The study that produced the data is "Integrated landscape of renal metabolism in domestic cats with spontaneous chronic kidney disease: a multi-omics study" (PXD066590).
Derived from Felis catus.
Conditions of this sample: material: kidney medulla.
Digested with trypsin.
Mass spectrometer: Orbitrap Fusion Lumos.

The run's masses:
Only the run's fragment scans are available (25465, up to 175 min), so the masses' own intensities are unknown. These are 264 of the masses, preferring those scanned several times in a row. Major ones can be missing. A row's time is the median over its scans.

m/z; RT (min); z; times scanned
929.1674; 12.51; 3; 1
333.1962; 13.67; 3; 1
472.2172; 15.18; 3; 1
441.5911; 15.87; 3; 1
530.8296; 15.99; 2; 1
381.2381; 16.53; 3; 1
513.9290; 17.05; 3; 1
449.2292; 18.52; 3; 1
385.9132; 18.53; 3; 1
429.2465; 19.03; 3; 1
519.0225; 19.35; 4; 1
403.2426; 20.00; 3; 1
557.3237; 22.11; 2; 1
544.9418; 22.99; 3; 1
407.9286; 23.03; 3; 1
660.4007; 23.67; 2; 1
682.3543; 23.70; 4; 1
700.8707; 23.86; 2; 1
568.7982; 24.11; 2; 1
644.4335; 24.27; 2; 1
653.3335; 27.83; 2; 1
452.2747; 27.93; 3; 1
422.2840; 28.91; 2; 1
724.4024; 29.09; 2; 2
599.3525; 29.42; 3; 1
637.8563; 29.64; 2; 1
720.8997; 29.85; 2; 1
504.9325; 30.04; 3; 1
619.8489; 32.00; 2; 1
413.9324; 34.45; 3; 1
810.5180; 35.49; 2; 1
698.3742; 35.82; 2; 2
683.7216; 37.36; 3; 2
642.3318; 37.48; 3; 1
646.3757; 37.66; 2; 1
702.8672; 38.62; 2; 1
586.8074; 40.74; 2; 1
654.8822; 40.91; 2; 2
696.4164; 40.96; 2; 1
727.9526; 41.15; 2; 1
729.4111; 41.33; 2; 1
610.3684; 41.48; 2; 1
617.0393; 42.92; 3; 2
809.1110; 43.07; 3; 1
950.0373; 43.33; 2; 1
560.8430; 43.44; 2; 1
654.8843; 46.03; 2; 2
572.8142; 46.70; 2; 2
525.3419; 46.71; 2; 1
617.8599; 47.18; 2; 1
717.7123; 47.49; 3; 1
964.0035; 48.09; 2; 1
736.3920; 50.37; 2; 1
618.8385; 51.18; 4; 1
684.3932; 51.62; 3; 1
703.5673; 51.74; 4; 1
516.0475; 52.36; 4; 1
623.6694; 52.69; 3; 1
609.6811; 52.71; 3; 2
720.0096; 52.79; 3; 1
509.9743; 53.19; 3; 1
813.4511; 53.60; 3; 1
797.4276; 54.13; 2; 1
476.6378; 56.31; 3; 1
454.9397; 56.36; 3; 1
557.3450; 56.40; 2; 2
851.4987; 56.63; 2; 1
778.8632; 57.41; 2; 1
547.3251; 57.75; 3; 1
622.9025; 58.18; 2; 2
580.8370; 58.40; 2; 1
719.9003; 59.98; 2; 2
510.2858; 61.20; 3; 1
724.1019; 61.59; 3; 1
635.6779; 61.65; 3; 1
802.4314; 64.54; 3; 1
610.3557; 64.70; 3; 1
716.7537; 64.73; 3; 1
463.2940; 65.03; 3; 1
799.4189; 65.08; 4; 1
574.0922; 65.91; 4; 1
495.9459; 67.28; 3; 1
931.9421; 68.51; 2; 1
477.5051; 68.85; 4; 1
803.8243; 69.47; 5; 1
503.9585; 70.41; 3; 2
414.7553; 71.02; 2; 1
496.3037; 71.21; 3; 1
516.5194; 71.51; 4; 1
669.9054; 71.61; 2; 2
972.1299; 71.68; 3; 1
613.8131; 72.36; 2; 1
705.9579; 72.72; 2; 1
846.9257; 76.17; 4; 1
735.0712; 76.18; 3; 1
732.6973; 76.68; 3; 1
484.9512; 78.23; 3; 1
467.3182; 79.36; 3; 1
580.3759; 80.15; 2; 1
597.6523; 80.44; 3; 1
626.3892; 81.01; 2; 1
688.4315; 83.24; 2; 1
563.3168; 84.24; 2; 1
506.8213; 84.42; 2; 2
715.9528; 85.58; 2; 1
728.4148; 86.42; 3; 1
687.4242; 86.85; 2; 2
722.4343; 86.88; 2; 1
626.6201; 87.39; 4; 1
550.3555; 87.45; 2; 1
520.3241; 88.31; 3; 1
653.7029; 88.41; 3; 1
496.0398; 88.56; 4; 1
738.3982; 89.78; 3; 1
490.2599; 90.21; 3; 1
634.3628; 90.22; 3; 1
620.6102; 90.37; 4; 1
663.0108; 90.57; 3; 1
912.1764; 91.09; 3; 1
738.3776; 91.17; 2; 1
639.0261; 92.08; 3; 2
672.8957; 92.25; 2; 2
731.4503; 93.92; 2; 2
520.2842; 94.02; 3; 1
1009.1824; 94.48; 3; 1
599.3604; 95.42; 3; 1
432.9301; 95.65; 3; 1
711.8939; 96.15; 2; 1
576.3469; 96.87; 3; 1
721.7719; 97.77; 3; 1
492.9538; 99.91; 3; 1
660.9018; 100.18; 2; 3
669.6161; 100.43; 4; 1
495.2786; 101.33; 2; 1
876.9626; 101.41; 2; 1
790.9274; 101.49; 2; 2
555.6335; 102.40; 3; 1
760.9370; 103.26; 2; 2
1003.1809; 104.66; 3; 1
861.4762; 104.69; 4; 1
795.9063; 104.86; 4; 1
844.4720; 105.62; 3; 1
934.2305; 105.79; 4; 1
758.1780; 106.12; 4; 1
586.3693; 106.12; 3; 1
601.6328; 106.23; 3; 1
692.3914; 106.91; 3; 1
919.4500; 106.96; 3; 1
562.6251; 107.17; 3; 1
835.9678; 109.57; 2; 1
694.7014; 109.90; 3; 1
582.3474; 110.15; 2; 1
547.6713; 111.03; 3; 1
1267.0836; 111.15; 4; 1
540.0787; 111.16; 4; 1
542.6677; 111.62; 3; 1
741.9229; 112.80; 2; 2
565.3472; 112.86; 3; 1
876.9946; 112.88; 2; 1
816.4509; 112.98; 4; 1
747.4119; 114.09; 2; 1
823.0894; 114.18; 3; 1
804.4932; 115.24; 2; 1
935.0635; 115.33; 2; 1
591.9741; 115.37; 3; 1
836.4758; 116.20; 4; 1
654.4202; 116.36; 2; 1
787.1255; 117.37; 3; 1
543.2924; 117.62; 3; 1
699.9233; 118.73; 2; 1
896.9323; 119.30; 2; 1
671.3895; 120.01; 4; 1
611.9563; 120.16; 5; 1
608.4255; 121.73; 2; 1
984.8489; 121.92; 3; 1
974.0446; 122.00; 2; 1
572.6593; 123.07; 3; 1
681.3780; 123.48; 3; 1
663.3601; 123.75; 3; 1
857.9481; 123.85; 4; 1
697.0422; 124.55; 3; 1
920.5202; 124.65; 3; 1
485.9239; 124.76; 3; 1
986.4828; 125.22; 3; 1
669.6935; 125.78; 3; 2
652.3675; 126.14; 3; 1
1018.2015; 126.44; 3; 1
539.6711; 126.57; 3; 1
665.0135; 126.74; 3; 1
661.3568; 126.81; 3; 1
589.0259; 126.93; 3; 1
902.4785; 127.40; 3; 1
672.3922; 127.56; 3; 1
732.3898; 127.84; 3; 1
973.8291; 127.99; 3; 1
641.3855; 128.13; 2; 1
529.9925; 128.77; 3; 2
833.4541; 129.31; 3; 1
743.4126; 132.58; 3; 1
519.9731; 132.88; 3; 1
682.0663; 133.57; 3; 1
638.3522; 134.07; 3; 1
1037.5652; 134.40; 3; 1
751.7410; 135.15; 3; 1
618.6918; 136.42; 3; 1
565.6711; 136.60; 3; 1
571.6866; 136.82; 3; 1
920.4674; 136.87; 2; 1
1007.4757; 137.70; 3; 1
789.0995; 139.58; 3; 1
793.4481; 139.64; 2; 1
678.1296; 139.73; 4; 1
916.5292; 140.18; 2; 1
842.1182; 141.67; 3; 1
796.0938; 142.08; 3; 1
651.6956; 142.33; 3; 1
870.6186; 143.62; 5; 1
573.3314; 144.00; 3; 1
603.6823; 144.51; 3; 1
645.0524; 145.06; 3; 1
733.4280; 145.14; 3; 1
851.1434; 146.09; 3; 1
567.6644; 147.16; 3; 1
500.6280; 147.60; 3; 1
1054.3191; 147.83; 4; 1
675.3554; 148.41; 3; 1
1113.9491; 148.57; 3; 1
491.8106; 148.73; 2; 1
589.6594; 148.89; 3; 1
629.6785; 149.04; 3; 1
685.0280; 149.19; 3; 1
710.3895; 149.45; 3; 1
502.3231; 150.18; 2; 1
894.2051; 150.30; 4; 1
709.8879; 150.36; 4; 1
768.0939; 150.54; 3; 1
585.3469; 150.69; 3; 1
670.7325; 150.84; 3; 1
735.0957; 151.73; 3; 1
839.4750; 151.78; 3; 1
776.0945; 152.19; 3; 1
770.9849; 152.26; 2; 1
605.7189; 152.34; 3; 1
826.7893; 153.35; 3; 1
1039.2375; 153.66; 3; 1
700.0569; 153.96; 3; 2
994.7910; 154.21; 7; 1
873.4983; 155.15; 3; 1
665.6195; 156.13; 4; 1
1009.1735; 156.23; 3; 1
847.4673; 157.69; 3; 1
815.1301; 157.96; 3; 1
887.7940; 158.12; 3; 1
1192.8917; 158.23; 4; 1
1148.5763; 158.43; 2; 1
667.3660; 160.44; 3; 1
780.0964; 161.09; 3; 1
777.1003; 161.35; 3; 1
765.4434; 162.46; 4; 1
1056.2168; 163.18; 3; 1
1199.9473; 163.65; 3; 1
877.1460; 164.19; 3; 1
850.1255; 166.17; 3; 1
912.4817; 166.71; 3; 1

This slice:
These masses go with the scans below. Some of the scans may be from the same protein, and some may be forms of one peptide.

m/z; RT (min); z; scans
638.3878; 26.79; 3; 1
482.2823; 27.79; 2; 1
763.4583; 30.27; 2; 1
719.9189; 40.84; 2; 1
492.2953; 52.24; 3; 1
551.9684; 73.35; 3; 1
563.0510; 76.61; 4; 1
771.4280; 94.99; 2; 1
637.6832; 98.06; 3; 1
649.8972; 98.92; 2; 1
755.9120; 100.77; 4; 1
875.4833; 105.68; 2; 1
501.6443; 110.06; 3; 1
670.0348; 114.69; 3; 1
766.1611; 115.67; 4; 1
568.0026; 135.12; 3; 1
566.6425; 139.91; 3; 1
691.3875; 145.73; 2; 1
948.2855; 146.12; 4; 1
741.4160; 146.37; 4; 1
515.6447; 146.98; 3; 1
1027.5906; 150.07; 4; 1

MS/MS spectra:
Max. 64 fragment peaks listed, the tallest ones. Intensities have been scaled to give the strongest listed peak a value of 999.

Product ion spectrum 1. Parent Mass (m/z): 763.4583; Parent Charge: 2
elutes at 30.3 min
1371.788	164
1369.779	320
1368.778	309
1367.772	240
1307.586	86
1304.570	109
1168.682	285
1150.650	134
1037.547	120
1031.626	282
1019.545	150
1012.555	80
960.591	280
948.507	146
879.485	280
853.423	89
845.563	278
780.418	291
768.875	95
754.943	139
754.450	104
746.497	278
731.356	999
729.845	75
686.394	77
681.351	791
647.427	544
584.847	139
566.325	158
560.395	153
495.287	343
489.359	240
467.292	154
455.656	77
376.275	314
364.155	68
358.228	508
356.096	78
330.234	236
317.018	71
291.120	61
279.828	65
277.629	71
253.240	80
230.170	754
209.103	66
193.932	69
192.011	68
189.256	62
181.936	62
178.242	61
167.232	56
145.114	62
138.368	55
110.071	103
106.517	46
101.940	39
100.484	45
Fragment annotation: 110.071 = immonium H, 209.103 = int. HA, 230.170 = cleaved tag, 330.234 = a(1), 358.228 = b(1), 376.275 = y(1), 467.292 = a(2), 489.359 = y(2), 495.287 = b(2), 560.395 = y(3), 566.325 = b(3), 584.847 = y(9)(2+), 647.427 = y(4), 681.351 = b(4), 746.497 = y(5), 754.450 = precursor-18(2+), 754.943 = precursor-17(2+), 780.418 = b(5), 845.563 = y(6), 879.485 = b(6), 948.507 = b(7)-18, 960.591 = y(7), 1019.545 = b(8)-18, 1031.626 = y(8), 1037.547 = b(8), 1168.682 = y(9)
Ranking: {"(tmt)-QHADVVSAIK(tmt)": "almost certain"}
From: Na(+)/H(+) exchange regulatory cofactor NHE-RF (SLC9A3R1, A0ABI8AF27)

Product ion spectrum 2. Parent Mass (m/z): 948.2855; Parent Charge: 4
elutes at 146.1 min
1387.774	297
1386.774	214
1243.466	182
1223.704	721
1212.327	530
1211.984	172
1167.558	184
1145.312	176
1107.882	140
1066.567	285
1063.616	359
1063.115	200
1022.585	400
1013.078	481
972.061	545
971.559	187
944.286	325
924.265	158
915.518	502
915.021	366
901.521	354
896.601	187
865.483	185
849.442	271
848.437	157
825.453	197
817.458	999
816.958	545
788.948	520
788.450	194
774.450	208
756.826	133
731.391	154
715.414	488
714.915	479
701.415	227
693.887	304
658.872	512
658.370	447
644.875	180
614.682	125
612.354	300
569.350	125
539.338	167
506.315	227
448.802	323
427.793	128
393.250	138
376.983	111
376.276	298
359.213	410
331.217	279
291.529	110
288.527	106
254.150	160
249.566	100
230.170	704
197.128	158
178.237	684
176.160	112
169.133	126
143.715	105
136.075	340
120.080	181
Fragment annotation: 120.080 = immonium F, 136.075 = immonium Y, 169.133 = int. PV-28, 197.128 = int. PV, 230.170 = cleaved tag, 254.150 = int. GPV, 331.217 = a(1), 359.213 = b(1), 376.276 = y(1), 448.802 = y(3)(2+), 506.315 = y(4)(2+), 539.338 = y(2), 569.350 = b(3), 612.354 = y(6)(2+), 658.370 = b(7)(2+), 658.872 = b(7)(2+) isotope, 693.887 = y(7)(2+), 714.915 = b(8)(2+), 715.414 = b(8)(2+) isotope, 788.450 = b(9)(2+), 816.958 = b(10)(2+), 817.458 = b(10)(2+) isotope, 848.437 = int. PDDK(tmt)Y, 865.483 = b(11)(2+), 896.601 = y(3), 915.021 = b(12)(2+), 915.518 = b(12)(2+) isotope, 971.559 = b(13)(2+), 1013.078 = b(14)-18(2+), 1223.704 = y(6), 1386.774 = y(7), 1387.774 = y(7) isotope
Ranking: {"(tmt)-EPIMK(tmt)EEIFGPVLTVYVYPDDK(tmt)YK(tmt)": "almost certain"}
From: Multifunctional fusion protein (ALDH4A1, A0ABI7YPM2)

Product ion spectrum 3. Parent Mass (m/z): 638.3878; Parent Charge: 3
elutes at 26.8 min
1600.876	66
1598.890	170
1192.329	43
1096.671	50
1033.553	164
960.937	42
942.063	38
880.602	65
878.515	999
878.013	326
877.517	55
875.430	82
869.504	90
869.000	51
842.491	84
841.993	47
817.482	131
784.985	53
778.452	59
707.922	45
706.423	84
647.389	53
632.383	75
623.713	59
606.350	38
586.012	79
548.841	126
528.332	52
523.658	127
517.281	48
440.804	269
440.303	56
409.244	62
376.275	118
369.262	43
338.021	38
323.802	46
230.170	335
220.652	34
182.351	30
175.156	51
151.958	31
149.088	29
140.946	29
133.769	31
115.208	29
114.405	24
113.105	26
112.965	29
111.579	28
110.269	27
Fragment annotation: 230.170 = cleaved tag, 376.275 = y(1), 409.244 = b(3)(2+), 440.804 = y(3)(2+), 517.281 = b(5)(2+), 523.658 = y(7)(3+), 548.841 = y(5)(2+), 606.350 = y(6)(2+), 632.383 = precursor-18(3+), 784.985 = y(7)(2+), 817.482 = b(3), 880.602 = y(3), 1033.553 = b(5), 1096.671 = y(5)
Ranking: {"(tmt)-DK(tmt)DTDK(tmt)FK(tmt)": "almost certain"}
From: Eukaryotic translation initiation factor 4H (EIF4H, A0ABI8A237)

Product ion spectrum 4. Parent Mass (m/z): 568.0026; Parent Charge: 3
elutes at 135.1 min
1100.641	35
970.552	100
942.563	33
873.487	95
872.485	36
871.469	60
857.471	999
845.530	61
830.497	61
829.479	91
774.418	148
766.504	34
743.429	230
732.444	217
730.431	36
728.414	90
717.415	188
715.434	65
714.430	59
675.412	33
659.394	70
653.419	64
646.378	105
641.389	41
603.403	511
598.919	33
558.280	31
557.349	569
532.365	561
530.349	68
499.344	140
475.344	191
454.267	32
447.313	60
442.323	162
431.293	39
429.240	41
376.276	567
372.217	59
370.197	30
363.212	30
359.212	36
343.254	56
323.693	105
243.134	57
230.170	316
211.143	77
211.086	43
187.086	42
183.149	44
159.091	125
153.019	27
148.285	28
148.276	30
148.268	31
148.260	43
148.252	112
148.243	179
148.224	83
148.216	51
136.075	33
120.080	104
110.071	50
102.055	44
Fragment annotation: 102.055 = immonium E, 159.091 = immonium W, 230.170 = cleaved tag, 243.134 = int. LE, 343.254 = b(1), 376.276 = y(1), 442.323 = b(2), 475.344 = y(2), 532.365 = y(3), 557.349 = b(3), 603.403 = y(4), 714.430 = y(5)-18, 715.434 = a(4), 732.444 = y(5), 743.429 = b(4), 829.479 = a(5), 845.530 = y(6), 857.471 = b(5), 942.563 = a(6), 970.552 = b(6)
Ranking: {"(tmt)-LVDWNLEAGVK(tmt)": "almost certain"}
From: 15-hydroxyprostaglandin dehydrogenase [NAD(+)] (HIBADH, A0ABI7WT88)

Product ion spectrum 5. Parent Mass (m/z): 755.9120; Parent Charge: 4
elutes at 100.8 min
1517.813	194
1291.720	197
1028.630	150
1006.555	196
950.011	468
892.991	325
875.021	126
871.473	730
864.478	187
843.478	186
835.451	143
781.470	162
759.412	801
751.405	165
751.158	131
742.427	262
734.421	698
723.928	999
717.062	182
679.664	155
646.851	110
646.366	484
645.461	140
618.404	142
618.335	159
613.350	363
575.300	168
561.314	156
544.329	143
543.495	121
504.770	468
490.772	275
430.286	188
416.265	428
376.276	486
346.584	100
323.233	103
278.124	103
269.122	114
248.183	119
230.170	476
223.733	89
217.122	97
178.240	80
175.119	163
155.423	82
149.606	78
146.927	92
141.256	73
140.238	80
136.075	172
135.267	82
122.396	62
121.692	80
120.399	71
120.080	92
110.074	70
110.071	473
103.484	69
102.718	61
Fragment annotation: 110.071 = immonium H, 120.080 = immonium F, 230.170 = cleaved tag, 269.122 = int. NGP, 323.233 = y(3)(2+), 376.276 = y(1), 416.265 = y(5)(2+), 430.286 = b(2), 504.770 = b(7)(2+), 561.314 = b(8)(2+), 618.335 = b(9)(2+), 645.461 = y(3), 646.366 = y(9)(2+), 646.851 = b(10)(2+), 717.062 = y(17)(3+), 742.427 = b(5), 751.158 = precursor-18(4+), 751.405 = precursor-17(4+), 759.412 = y(11)(2+), 843.478 = a(6), 864.478 = y(13)(2+), 871.473 = b(6), 892.991 = y(14)(2+), 950.011 = y(15)(2+), 1006.555 = y(16)(2+), 1291.720 = y(9), 1517.813 = y(11)
Ranking: {"(tmt)-VTPSQEHLNGPLPEPFTN(deam)GEIRK(tmt) isolated at M+1": "more likely than not"}
From: Na(+)/H(+) exchange regulatory cofactor NHE-RF (SLC9A3R1, A0ABI8AF27), if the peptide is right

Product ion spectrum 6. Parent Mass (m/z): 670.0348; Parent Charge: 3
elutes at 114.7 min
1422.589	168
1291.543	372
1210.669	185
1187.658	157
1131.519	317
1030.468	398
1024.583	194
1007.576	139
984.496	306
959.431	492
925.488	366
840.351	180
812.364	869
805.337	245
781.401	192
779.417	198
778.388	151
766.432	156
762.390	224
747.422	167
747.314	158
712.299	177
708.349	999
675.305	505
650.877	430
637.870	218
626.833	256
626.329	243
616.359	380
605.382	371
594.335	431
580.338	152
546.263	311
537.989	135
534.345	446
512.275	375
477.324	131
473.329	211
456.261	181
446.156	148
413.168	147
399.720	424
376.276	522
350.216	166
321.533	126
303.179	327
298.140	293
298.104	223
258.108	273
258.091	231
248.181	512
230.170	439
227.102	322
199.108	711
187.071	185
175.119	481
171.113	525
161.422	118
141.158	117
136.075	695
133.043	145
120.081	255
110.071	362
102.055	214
Fragment annotation: 102.055 = immonium E, 133.043 = immonium C(cam), 136.075 = immonium Y, 175.119 = y(1), 230.170 = cleaved tag, 399.720 = b(5)(2+), 456.261 = b(6)(2+), 594.335 = b(8)(2+), 650.877 = b(9)(2+), 708.349 = y(5), 779.417 = b(11)(2+), 781.401 = b(5)-17, 984.496 = y(7), 1007.576 = b(7)-17, 1187.658 = b(8), 1210.669 = y(9)
Ranking: {"(tmt)-GPREEIIYLPC(cam)IYR": "almost certain"}
From: Methanethiol oxidase (SELENBP1, A0ABI7Z859)

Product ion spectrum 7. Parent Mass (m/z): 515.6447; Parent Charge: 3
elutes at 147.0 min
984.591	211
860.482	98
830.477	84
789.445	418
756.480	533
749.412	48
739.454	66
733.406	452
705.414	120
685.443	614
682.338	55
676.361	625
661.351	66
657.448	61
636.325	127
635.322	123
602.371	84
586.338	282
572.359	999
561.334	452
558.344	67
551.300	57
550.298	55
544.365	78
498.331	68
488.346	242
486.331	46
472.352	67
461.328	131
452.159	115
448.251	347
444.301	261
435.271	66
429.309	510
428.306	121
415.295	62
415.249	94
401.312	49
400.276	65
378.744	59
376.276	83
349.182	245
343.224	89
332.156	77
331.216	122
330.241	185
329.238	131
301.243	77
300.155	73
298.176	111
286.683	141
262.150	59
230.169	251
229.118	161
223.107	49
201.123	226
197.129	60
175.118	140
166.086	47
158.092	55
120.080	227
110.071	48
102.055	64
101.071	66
Fragment annotation: 101.071 = immonium Q, 158.092 = y(1)-17, 175.118 = y(1), 201.123 = int. LD-28, 229.118 = int. LD, 230.169 = cleaved tag, 262.150 = y(2), 300.155 = int. ALD, 331.216 = b(1), 332.156 = y(3)-17, 349.182 = y(3), 444.301 = b(2), 448.251 = y(4), 544.365 = a(3), 561.334 = y(5), 572.359 = b(3), 657.448 = a(4), 676.361 = y(6), 685.443 = b(4), 739.454 = b(5)-17, 756.480 = b(5), 789.445 = y(7), 860.482 = y(8), 984.591 = b(7)
Ranking: {"(tmt)-TLQLALDLVSSR": "almost certain"}
From: Coatomer subunit beta (COPB1, A0ABI7YNT6)

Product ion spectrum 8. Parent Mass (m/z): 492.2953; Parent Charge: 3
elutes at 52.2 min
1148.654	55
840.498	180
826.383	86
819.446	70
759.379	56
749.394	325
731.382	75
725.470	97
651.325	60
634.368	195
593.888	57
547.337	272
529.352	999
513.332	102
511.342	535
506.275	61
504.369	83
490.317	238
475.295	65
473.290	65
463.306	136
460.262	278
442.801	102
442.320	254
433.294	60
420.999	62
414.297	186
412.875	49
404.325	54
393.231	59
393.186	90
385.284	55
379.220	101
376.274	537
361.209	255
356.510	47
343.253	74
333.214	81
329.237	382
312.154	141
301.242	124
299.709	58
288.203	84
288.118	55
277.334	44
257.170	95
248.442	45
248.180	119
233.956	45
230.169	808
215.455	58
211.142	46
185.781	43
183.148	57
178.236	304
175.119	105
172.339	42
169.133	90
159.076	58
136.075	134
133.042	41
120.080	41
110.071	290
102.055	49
Fragment annotation: 230.169 = cleaved tag, 301.242 = a(1), 312.154 = int. PVD, 329.237 = b(1), 376.274 = y(1), 442.320 = b(2), 473.290 = y(2)-17, 490.317 = y(2), 511.342 = b(3)-18, 529.352 = b(3), 547.337 = y(3), 634.368 = y(4), 725.470 = b(5), 731.382 = y(5)-18, 749.394 = y(5), 840.498 = b(6)
Ranking: {"(tmt)-VLSPVDSGNK(tmt) isolated at M+1": "almost certain"}
From: Spectrin beta chain (SPTB, A0ABI8ABE0)

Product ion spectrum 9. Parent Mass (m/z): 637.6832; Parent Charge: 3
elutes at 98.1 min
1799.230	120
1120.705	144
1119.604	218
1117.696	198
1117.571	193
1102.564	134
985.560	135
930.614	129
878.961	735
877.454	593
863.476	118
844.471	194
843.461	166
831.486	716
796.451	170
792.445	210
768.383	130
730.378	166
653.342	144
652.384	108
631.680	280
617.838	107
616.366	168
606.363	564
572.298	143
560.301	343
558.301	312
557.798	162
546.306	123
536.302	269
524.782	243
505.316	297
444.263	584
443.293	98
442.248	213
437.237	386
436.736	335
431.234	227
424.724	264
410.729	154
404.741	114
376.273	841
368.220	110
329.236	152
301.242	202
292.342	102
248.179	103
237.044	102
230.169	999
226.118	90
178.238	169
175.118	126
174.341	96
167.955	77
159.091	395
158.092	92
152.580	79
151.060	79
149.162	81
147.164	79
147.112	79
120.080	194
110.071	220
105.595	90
Fragment annotation: 120.080 = immonium F, 159.091 = immonium W, 230.169 = cleaved tag, 376.273 = y(1), 424.724 = b(5)(2+), 443.293 = b(2), 505.316 = y(2), 524.782 = b(7)(2+), 560.301 = b(8)(2+), 606.363 = y(3), 631.680 = precursor-18(3+), 653.342 = b(9)(2+), 768.383 = b(11)(2+), 792.445 = y(4), 863.476 = y(5), 1102.564 = b(8)-17, 1119.604 = b(8)
Ranking: {"(tmt)-GRFEELSAWTEK(tmt)": "almost certain"}
From: Optineurin (OPTN, A0ABI7XJT6)

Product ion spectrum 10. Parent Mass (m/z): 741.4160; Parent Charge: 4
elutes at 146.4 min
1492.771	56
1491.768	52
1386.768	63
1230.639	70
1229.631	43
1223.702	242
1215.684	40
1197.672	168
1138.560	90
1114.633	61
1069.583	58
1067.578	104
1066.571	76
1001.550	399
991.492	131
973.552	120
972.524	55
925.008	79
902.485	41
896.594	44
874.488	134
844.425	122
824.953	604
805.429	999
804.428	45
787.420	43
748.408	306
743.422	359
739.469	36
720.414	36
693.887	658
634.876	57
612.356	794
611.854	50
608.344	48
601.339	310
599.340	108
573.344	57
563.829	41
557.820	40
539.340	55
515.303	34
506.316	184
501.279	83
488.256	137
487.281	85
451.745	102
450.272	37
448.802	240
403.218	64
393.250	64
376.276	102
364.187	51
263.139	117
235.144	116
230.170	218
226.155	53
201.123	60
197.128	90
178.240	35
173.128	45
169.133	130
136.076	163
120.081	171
Relative to scan 2, this peptide measures about 827.48 Da lighter. Recurring here: scan 2's y(2), y(3), y(3)(2+), y(4)(2+), y(6), y(6)(2+), y(7) and y(7)(2+).
Fragment annotation: 120.081 = immonium F, 136.076 = immonium Y, 169.133 = int. PV-28, 173.128 = int. TV-28, 197.128 = int. PV, 201.123 = int. TV, 230.170 = cleaved tag, 235.144 = int. VY-28, 263.139 = int. VY, 364.187 = int. TVY, 376.276 = y(1), 448.802 = y(3)(2+), 488.256 = b(2), 506.316 = y(4)(2+), 539.340 = y(2), 563.829 = y(5)(2+), 573.344 = a(3), 601.339 = b(3), 612.356 = y(6)(2+), 693.887 = y(7)(2+), 720.414 = a(4), 743.422 = y(8)(2+), 748.408 = b(4), 787.420 = b(5)-18, 805.429 = b(5), 824.953 = y(9)(2+), 874.488 = y(10)(2+), 896.594 = y(3), 902.485 = b(6), 925.008 = y(11)(2+), 973.552 = a(7), 1001.550 = b(7), 1114.633 = b(8), 1197.672 = b(9)-18, 1215.684 = b(9), 1223.702 = y(6), 1386.768 = y(7)
Ranking: {"(tmt)-EEIFGPVLTVYVYPDDK(tmt)YK(tmt)": "almost certain"}
From: Multifunctional fusion protein (ALDH4A1, A0ABI7YPM2)

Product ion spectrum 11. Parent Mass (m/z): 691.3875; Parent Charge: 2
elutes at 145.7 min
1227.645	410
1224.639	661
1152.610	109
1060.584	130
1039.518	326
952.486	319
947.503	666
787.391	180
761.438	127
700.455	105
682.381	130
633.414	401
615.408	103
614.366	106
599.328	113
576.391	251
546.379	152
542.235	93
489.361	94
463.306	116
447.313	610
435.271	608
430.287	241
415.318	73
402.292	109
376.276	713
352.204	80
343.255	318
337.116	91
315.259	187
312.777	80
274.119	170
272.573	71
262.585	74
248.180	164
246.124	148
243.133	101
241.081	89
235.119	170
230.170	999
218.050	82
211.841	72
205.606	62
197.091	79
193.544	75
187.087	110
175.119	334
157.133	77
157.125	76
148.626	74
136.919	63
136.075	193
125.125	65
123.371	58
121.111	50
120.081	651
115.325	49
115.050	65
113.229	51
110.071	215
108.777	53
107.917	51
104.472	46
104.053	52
Fragment annotation: 120.081 = immonium F, 175.119 = y(1), 230.170 = cleaved tag, 315.259 = a(1), 343.255 = b(1), 402.292 = a(2), 430.287 = b(2), 435.271 = y(3), 614.366 = b(4), 682.381 = precursor-18(2+), 761.438 = b(5), 947.503 = b(7), 952.486 = y(8), 1039.518 = y(9), 1060.584 = b(8)
Ranking: {"(tmt)-LSPSFADLFR": "almost certain"}
From: a variant or close relative of Major facilitator superfamily (MFS) profile domain-containing protein (SLC22A2, A0ABI7ZIT1)

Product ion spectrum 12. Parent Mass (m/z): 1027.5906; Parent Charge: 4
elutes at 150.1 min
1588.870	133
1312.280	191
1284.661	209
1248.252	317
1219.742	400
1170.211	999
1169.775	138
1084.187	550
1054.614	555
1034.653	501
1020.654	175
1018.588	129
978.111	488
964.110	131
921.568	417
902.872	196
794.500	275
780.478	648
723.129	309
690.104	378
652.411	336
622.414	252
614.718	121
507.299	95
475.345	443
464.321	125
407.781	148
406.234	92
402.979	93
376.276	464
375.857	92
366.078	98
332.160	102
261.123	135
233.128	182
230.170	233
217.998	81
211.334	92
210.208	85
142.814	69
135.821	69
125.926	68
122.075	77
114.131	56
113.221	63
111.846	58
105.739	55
Fragment annotation: 230.170 = cleaved tag, 233.128 = int. PY-28, 261.123 = int. PY, 332.160 = int. PYA, 376.276 = y(1), 407.781 = b(3)(2+), 464.321 = b(4)(2+), 475.345 = y(2), 614.718 = b(10)(3+), 622.414 = y(3), 652.411 = b(11)(3+), 690.104 = b(12)(3+), 723.129 = b(13)(3+), 780.478 = b(15)(3+), 794.500 = y(5), 921.568 = b(10)(2+), 978.111 = b(11)(2+), 1018.588 = b(22)(3+), 1034.653 = b(12)(2+), 1054.614 = y(7), 1084.187 = b(13)(2+), 1169.775 = b(6), 1170.211 = b(15)(2+), 1219.742 = b(16)(2+), 1248.252 = b(17)(2+), 1284.661 = y(9), 1312.280 = b(18)(2+)
Ranking: {"(tmt)-K(tmt)NIILEEGK(tmt)EILVGDVGQTVDDPYATFVK(tmt)": "almost certain"}
From: ADF-H domain-containing protein (MANF, A0ABI7ZQ15)

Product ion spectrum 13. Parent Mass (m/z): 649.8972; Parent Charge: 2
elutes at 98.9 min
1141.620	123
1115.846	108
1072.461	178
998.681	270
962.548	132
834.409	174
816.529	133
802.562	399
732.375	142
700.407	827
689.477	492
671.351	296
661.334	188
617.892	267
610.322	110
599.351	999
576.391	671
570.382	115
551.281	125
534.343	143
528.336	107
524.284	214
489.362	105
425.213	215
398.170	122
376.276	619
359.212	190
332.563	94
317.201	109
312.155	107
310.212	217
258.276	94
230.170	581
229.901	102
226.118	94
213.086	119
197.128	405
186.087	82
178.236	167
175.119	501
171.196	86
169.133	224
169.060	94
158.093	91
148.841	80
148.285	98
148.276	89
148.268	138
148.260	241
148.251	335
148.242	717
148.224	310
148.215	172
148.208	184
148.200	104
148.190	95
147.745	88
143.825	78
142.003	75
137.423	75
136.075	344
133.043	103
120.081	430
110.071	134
Fragment annotation: 158.093 = a(2), 169.060 = b(2)-17, 186.087 = b(2), 230.170 = cleaved tag, 310.212 = int. PVL, 312.155 = int. DPV, 376.276 = y(1), 398.170 = b(4), 489.362 = y(2), 576.391 = y(3), 610.322 = b(6), 689.477 = y(4), 802.562 = y(5), 998.681 = y(7)
Ranking: {"NADPVLISLK(tmt)": "almost certain"}
From: Coronin (A0ABI8A3Z4)

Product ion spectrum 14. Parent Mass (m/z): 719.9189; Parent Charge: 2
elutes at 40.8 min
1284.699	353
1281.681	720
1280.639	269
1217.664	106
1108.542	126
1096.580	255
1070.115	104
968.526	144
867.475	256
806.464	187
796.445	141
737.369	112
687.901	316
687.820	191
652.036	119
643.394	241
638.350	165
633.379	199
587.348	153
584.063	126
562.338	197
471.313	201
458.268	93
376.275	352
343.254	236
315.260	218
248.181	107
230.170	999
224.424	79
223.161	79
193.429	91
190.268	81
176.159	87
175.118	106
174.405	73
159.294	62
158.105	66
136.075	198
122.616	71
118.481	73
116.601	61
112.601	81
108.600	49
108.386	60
Fragment annotation: 136.075 = immonium Y, 230.170 = cleaved tag, 315.260 = a(1), 343.254 = b(1), 376.275 = y(1), 471.313 = b(2), 562.338 = y(3), 633.379 = y(4), 643.394 = b(4), 796.445 = y(5), 806.464 = b(5), 867.475 = y(6), 968.526 = y(7), 1096.580 = y(8)
Ranking: {"(tmt)-LQTAYAGEK(tmt)": "almost certain"}
From: Spectrin beta chain (SPTB, A0ABI8ABE0)

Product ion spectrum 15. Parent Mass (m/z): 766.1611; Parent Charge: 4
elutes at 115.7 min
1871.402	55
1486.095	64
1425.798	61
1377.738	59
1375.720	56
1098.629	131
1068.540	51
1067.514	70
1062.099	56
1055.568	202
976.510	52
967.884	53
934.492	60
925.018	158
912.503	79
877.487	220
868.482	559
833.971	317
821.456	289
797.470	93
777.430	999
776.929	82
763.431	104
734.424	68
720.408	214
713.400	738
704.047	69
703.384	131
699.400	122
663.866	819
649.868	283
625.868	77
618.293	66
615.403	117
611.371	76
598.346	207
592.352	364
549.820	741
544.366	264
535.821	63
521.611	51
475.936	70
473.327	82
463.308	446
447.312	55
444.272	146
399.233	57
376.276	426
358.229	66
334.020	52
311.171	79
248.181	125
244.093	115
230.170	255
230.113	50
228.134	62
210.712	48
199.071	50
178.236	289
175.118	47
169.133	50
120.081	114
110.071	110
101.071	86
Fragment annotation: 101.071 = immonium Q, 228.134 = int. VQ, 230.113 = int. TQ, 230.170 = cleaved tag, 244.093 = int. QD, 376.276 = y(1), 444.272 = b(4)(2+), 463.308 = y(2), 549.820 = b(6)(2+), 592.352 = y(3), 598.346 = b(7)(2+), 663.866 = b(8)(2+), 703.384 = y(4)-17, 713.400 = b(9)(2+), 720.408 = y(4), 777.430 = b(10)(2+), 821.456 = y(5), 833.971 = b(11)(2+), 868.482 = b(12)-18(2+), 877.487 = b(12)(2+), 925.018 = b(13)-18(2+), 934.492 = y(6)-18, 1055.568 = b(15)(2+), 1098.629 = b(6), 1425.798 = b(9)
Ranking: {"(tmt)-GNK(tmt)EPNPMVQLSIQDMTQESK(tmt)": "almost certain"}
From: Extended synaptotagmin 1 (ESYT1, A0ABI7ZPZ3)

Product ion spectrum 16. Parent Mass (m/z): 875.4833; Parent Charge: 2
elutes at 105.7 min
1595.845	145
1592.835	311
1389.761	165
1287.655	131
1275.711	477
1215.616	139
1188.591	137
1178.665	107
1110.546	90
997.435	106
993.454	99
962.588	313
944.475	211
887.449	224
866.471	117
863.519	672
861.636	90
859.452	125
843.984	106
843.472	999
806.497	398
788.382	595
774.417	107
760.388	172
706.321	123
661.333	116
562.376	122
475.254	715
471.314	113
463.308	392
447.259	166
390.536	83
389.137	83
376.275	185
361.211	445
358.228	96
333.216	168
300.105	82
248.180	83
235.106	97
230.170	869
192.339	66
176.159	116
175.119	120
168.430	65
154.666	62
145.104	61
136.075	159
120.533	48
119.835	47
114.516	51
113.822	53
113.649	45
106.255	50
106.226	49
Fragment annotation: 230.170 = cleaved tag, 333.216 = a(1), 361.211 = b(1), 376.275 = y(1), 447.259 = a(2), 463.308 = y(2), 475.254 = b(2), 562.376 = y(3), 760.388 = a(5), 788.382 = b(5), 806.497 = y(5), 859.452 = a(6), 863.519 = y(6), 866.471 = precursor-18(2+), 887.449 = b(6), 944.475 = b(7), 962.588 = y(7), 1178.665 = y(9), 1188.591 = b(9), 1275.711 = y(10), 1287.655 = b(10), 1389.761 = y(11)
Ranking: {"(tmt)-MNPSEVGPFVSK(tmt)": "almost certain"}
From: AU RNA binding methylglutaconyl-CoA hydratase (AUH, A0ABI7WX74)

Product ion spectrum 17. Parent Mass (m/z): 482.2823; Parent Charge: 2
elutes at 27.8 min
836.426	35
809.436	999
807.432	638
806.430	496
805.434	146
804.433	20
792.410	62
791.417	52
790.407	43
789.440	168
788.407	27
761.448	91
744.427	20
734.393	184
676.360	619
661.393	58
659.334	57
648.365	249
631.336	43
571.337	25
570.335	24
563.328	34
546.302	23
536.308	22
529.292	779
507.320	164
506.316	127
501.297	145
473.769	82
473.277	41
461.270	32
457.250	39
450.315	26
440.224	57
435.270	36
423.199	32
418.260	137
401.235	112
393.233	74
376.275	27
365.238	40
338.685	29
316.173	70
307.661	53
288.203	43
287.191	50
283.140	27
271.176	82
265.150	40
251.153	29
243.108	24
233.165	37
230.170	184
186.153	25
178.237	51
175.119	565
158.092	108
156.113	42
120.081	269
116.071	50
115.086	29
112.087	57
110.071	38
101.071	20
Fragment annotation: nothing assigned
Ranking: no confident match

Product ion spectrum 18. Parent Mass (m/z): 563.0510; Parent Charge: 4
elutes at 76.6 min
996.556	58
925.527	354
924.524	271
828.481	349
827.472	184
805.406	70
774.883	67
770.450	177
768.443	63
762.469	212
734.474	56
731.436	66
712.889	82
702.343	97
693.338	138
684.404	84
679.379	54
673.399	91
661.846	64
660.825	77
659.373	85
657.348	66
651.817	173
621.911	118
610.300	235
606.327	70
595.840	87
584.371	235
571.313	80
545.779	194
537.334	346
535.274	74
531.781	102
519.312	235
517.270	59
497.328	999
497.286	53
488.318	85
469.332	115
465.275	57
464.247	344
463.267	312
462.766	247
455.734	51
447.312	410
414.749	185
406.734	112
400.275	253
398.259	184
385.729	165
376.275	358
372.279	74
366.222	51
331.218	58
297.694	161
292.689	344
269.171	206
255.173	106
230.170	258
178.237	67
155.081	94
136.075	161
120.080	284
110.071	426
Fragment annotation: 110.071 = immonium H, 120.080 = immonium F, 136.075 = immonium Y, 230.170 = cleaved tag, 269.171 = b(3)(2+), 292.689 = y(3)(2+), 366.222 = y(4)(2+), 372.279 = a(2), 376.275 = y(1), 400.275 = b(2), 406.734 = b(5)(2+), 414.749 = y(5)(2+), 447.312 = y(2), 455.734 = b(6)-17(2+), 464.247 = b(6)(2+), 465.275 = y(6)(2+), 537.334 = b(3), 545.779 = b(7)(2+), 571.313 = y(8)-18(2+), 584.371 = y(3), 610.300 = b(8)(2+), 651.817 = b(9)-18(2+), 660.825 = b(9)(2+), 661.846 = y(9)(2+), 684.404 = b(4), 702.343 = b(10)-18(2+), 731.436 = y(4), 774.883 = y(11)-17(2+)
Ranking: {"(tmt)-GIHFQDYETTPFHAK(tmt)": "almost certain"}
From: 15-hydroxyprostaglandin dehydrogenase [NAD(+)] (HIBADH, A0ABI7WT88)

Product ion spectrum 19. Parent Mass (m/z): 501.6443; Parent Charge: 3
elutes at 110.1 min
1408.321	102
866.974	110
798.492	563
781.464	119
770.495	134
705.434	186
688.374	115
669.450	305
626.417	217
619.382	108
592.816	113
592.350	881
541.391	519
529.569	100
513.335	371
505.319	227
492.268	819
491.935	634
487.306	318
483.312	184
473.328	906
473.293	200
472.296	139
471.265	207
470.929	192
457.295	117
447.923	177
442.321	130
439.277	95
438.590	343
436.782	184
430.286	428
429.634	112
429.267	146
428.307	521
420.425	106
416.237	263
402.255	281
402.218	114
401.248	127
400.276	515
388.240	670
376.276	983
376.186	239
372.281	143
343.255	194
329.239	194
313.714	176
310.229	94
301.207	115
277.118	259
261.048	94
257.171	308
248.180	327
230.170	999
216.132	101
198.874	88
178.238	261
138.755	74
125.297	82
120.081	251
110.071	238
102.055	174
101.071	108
Fragment annotation: 101.071 = immonium Q, 102.055 = immonium E, 230.170 = cleaved tag, 329.239 = b(1), 376.276 = y(1), 428.307 = b(2), 487.306 = y(2)-18, 505.319 = y(2), 541.391 = b(3), 592.350 = y(3), 669.450 = b(4), 705.434 = y(4), 770.495 = a(5), 781.464 = b(5)-17, 798.492 = b(5)
Ranking: {"(tmt)-VVLQELSEK(tmt)": "almost certain"}
From: Optineurin (OPTN, A0ABI7XJT6)

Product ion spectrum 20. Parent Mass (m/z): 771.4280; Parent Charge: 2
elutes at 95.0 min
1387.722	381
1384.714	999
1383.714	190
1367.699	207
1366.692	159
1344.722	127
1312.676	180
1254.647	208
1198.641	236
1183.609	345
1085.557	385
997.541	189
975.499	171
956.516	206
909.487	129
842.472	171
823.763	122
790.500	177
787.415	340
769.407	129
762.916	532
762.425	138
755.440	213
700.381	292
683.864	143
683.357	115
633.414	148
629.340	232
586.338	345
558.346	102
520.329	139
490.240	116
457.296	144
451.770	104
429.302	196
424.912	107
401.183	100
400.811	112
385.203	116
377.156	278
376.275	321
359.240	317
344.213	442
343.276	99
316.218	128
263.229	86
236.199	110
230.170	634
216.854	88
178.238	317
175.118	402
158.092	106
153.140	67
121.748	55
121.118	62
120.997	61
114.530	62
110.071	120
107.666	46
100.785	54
Fragment annotation: 158.092 = y(1)-17, 175.118 = y(1), 230.170 = cleaved tag, 316.218 = a(1), 344.213 = b(1), 359.240 = y(3), 429.302 = a(2), 457.296 = b(2), 558.346 = a(3), 586.338 = b(3), 683.357 = b(4)-17, 700.381 = b(4), 755.440 = y(7), 762.425 = precursor-18(2+), 762.916 = precursor-17(2+), 769.407 = b(5)-18, 787.415 = b(5), 842.472 = y(8), 956.516 = y(9), 997.541 = b(7), 1085.557 = y(10), 1183.609 = b(9), 1198.641 = y(11), 1254.647 = b(10)
Ranking: {"(tmt)-NLENSPLGEALR": "almost certain"}
From: OCIA domain-containing protein 1 (OCIAD1, A0ABI7W5U7)

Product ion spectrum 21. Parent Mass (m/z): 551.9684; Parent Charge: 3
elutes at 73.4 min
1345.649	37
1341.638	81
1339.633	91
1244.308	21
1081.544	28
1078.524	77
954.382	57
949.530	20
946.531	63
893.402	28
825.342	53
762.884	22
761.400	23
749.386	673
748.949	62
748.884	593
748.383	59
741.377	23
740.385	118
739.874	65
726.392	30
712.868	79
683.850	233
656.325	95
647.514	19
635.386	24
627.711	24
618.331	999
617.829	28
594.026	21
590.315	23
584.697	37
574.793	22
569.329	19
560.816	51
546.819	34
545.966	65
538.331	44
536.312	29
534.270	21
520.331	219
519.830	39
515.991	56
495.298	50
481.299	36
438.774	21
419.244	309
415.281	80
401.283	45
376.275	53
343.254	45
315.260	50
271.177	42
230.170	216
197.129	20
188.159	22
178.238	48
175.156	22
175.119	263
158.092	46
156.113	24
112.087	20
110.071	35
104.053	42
Fragment annotation: 104.053 = immonium M, 112.087 = immonium R-17, 158.092 = y(1)-17, 175.119 = y(1), 230.170 = cleaved tag, 271.177 = y(2)-17, 315.260 = a(1), 343.254 = b(1), 415.281 = b(3)(2+), 419.244 = y(3), 495.298 = b(4)(2+), 534.270 = y(4), 545.966 = precursor-18(3+), 560.816 = b(5)(2+), 618.331 = b(6)(2+), 656.325 = y(8)(2+), 683.850 = b(7)(2+), 825.342 = y(6), 954.382 = y(7)
Ranking: {"(tmt)-LK(tmt)EC(cam)MDMLR": "almost certain"}
From: glutaminase (GLS, A0ABI7ZHV7)

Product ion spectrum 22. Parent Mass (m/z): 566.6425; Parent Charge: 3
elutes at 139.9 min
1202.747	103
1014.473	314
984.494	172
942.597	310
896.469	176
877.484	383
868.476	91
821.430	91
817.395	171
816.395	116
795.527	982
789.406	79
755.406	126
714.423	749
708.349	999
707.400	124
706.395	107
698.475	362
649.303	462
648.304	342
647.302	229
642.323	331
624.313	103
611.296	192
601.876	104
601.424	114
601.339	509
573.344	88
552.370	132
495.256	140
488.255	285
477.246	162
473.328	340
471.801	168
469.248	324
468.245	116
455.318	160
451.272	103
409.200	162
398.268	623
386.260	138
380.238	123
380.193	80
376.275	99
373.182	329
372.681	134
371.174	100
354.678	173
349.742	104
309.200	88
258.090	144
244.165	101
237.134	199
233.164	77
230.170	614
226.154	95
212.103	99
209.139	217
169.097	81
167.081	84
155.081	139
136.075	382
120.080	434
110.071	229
Relative to scan 6, this peptide measures about 310.18 Da lighter. Recurring here: that scan's y(5) and y(7). Moved by the same mass: scan 6's b(8) to 877.484 (b(5) here).
Fragment annotation: 136.075 = immonium Y, 230.170 = cleaved tag, 354.678 = y(5)(2+), 371.174 = int. LPC(cam), 488.255 = b(2), 573.344 = a(3), 601.339 = b(3), 611.296 = y(4), 708.349 = y(5), 714.423 = b(4), 821.430 = y(6), 877.484 = b(5), 984.494 = y(7)
Ranking: {"(tmt)-EEIIYLPC(cam)IYR": "almost certain"}
From: Methanethiol oxidase (SELENBP1, A0ABI7Z859)

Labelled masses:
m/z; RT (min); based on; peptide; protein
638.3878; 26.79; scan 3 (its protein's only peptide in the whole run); (tmt)-DK(tmt)DTDK(tmt)FK(tmt); EIF4H (rests on one peptide)
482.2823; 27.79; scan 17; unlabelled; -
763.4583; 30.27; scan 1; (tmt)-QHADVVSAIK(tmt); SLC9A3R1
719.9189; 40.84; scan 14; (tmt)-LQTAYAGEK(tmt); SPTB
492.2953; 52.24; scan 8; (tmt)-VLSPVDSGNK(tmt) isolated at M+1; SPTB
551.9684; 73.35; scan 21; (tmt)-LK(tmt)EC(cam)MDMLR; GLS
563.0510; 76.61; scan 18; (tmt)-GIHFQDYETTPFHAK(tmt); HIBADH
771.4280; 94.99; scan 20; (tmt)-NLENSPLGEALR; OCIAD1
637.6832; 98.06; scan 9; (tmt)-GRFEELSAWTEK(tmt); OPTN
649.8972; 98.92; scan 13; NADPVLISLK(tmt); Coronin (A0ABI8A3Z4)
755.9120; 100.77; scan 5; (tmt)-VTPSQEHLNGPLPEPFTN(deam)GEIRK(tmt) isolated at M+1 (uncertain); SLC9A3R1, if the peptide is right
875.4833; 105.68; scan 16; (tmt)-MNPSEVGPFVSK(tmt); AUH
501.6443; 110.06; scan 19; (tmt)-VVLQELSEK(tmt); OPTN
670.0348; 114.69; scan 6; (tmt)-GPREEIIYLPC(cam)IYR; SELENBP1
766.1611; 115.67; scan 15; (tmt)-GNK(tmt)EPNPMVQLSIQDMTQESK(tmt); ESYT1
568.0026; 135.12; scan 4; (tmt)-LVDWNLEAGVK(tmt); HIBADH
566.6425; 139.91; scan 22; (tmt)-EEIIYLPC(cam)IYR; SELENBP1
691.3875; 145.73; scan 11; (tmt)-LSPSFADLFR; a variant or close relative of SLC22A2
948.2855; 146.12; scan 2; (tmt)-EPIMK(tmt)EEIFGPVLTVYVYPDDK(tmt)YK(tmt); ALDH4A1
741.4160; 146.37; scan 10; (tmt)-EEIFGPVLTVYVYPDDK(tmt)YK(tmt); ALDH4A1
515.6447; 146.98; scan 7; (tmt)-TLQLALDLVSSR; COPB1
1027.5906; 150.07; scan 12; (tmt)-K(tmt)NIILEEGK(tmt)EILVGDVGQTVDDPYATFVK(tmt); MANF

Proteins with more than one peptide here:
- Scans 2 and 10: 2 peptides of Multifunctional fusion protein (ALDH4A1, A0ABI7YPM2). These scans cover residues 441-464 of its 607 residues.
- Scans 4 and 18: 2 peptides of 15-hydroxyprostaglandin dehydrogenase [NAD(+)] (HIBADH, A0ABI7WT88). These scans cover residues 69-79 and 285-299 of its 301 residues.
- Scans 6 and 22: 2 peptides of Methanethiol oxidase (SELENBP1, A0ABI7Z859). These scans cover residues 30-43 of its 481 residues.
- Scans 8 and 14: 2 peptides of Spectrin beta chain (SPTB, A0ABI8ABE0). These scans cover residues 1224-1233 and 1862-1870 of its 2326 residues.
- Scans 9 and 19: 2 peptides of Optineurin (OPTN, A0ABI7XJT6). These scans cover residues 67-78 and 415-423 of its 587 residues.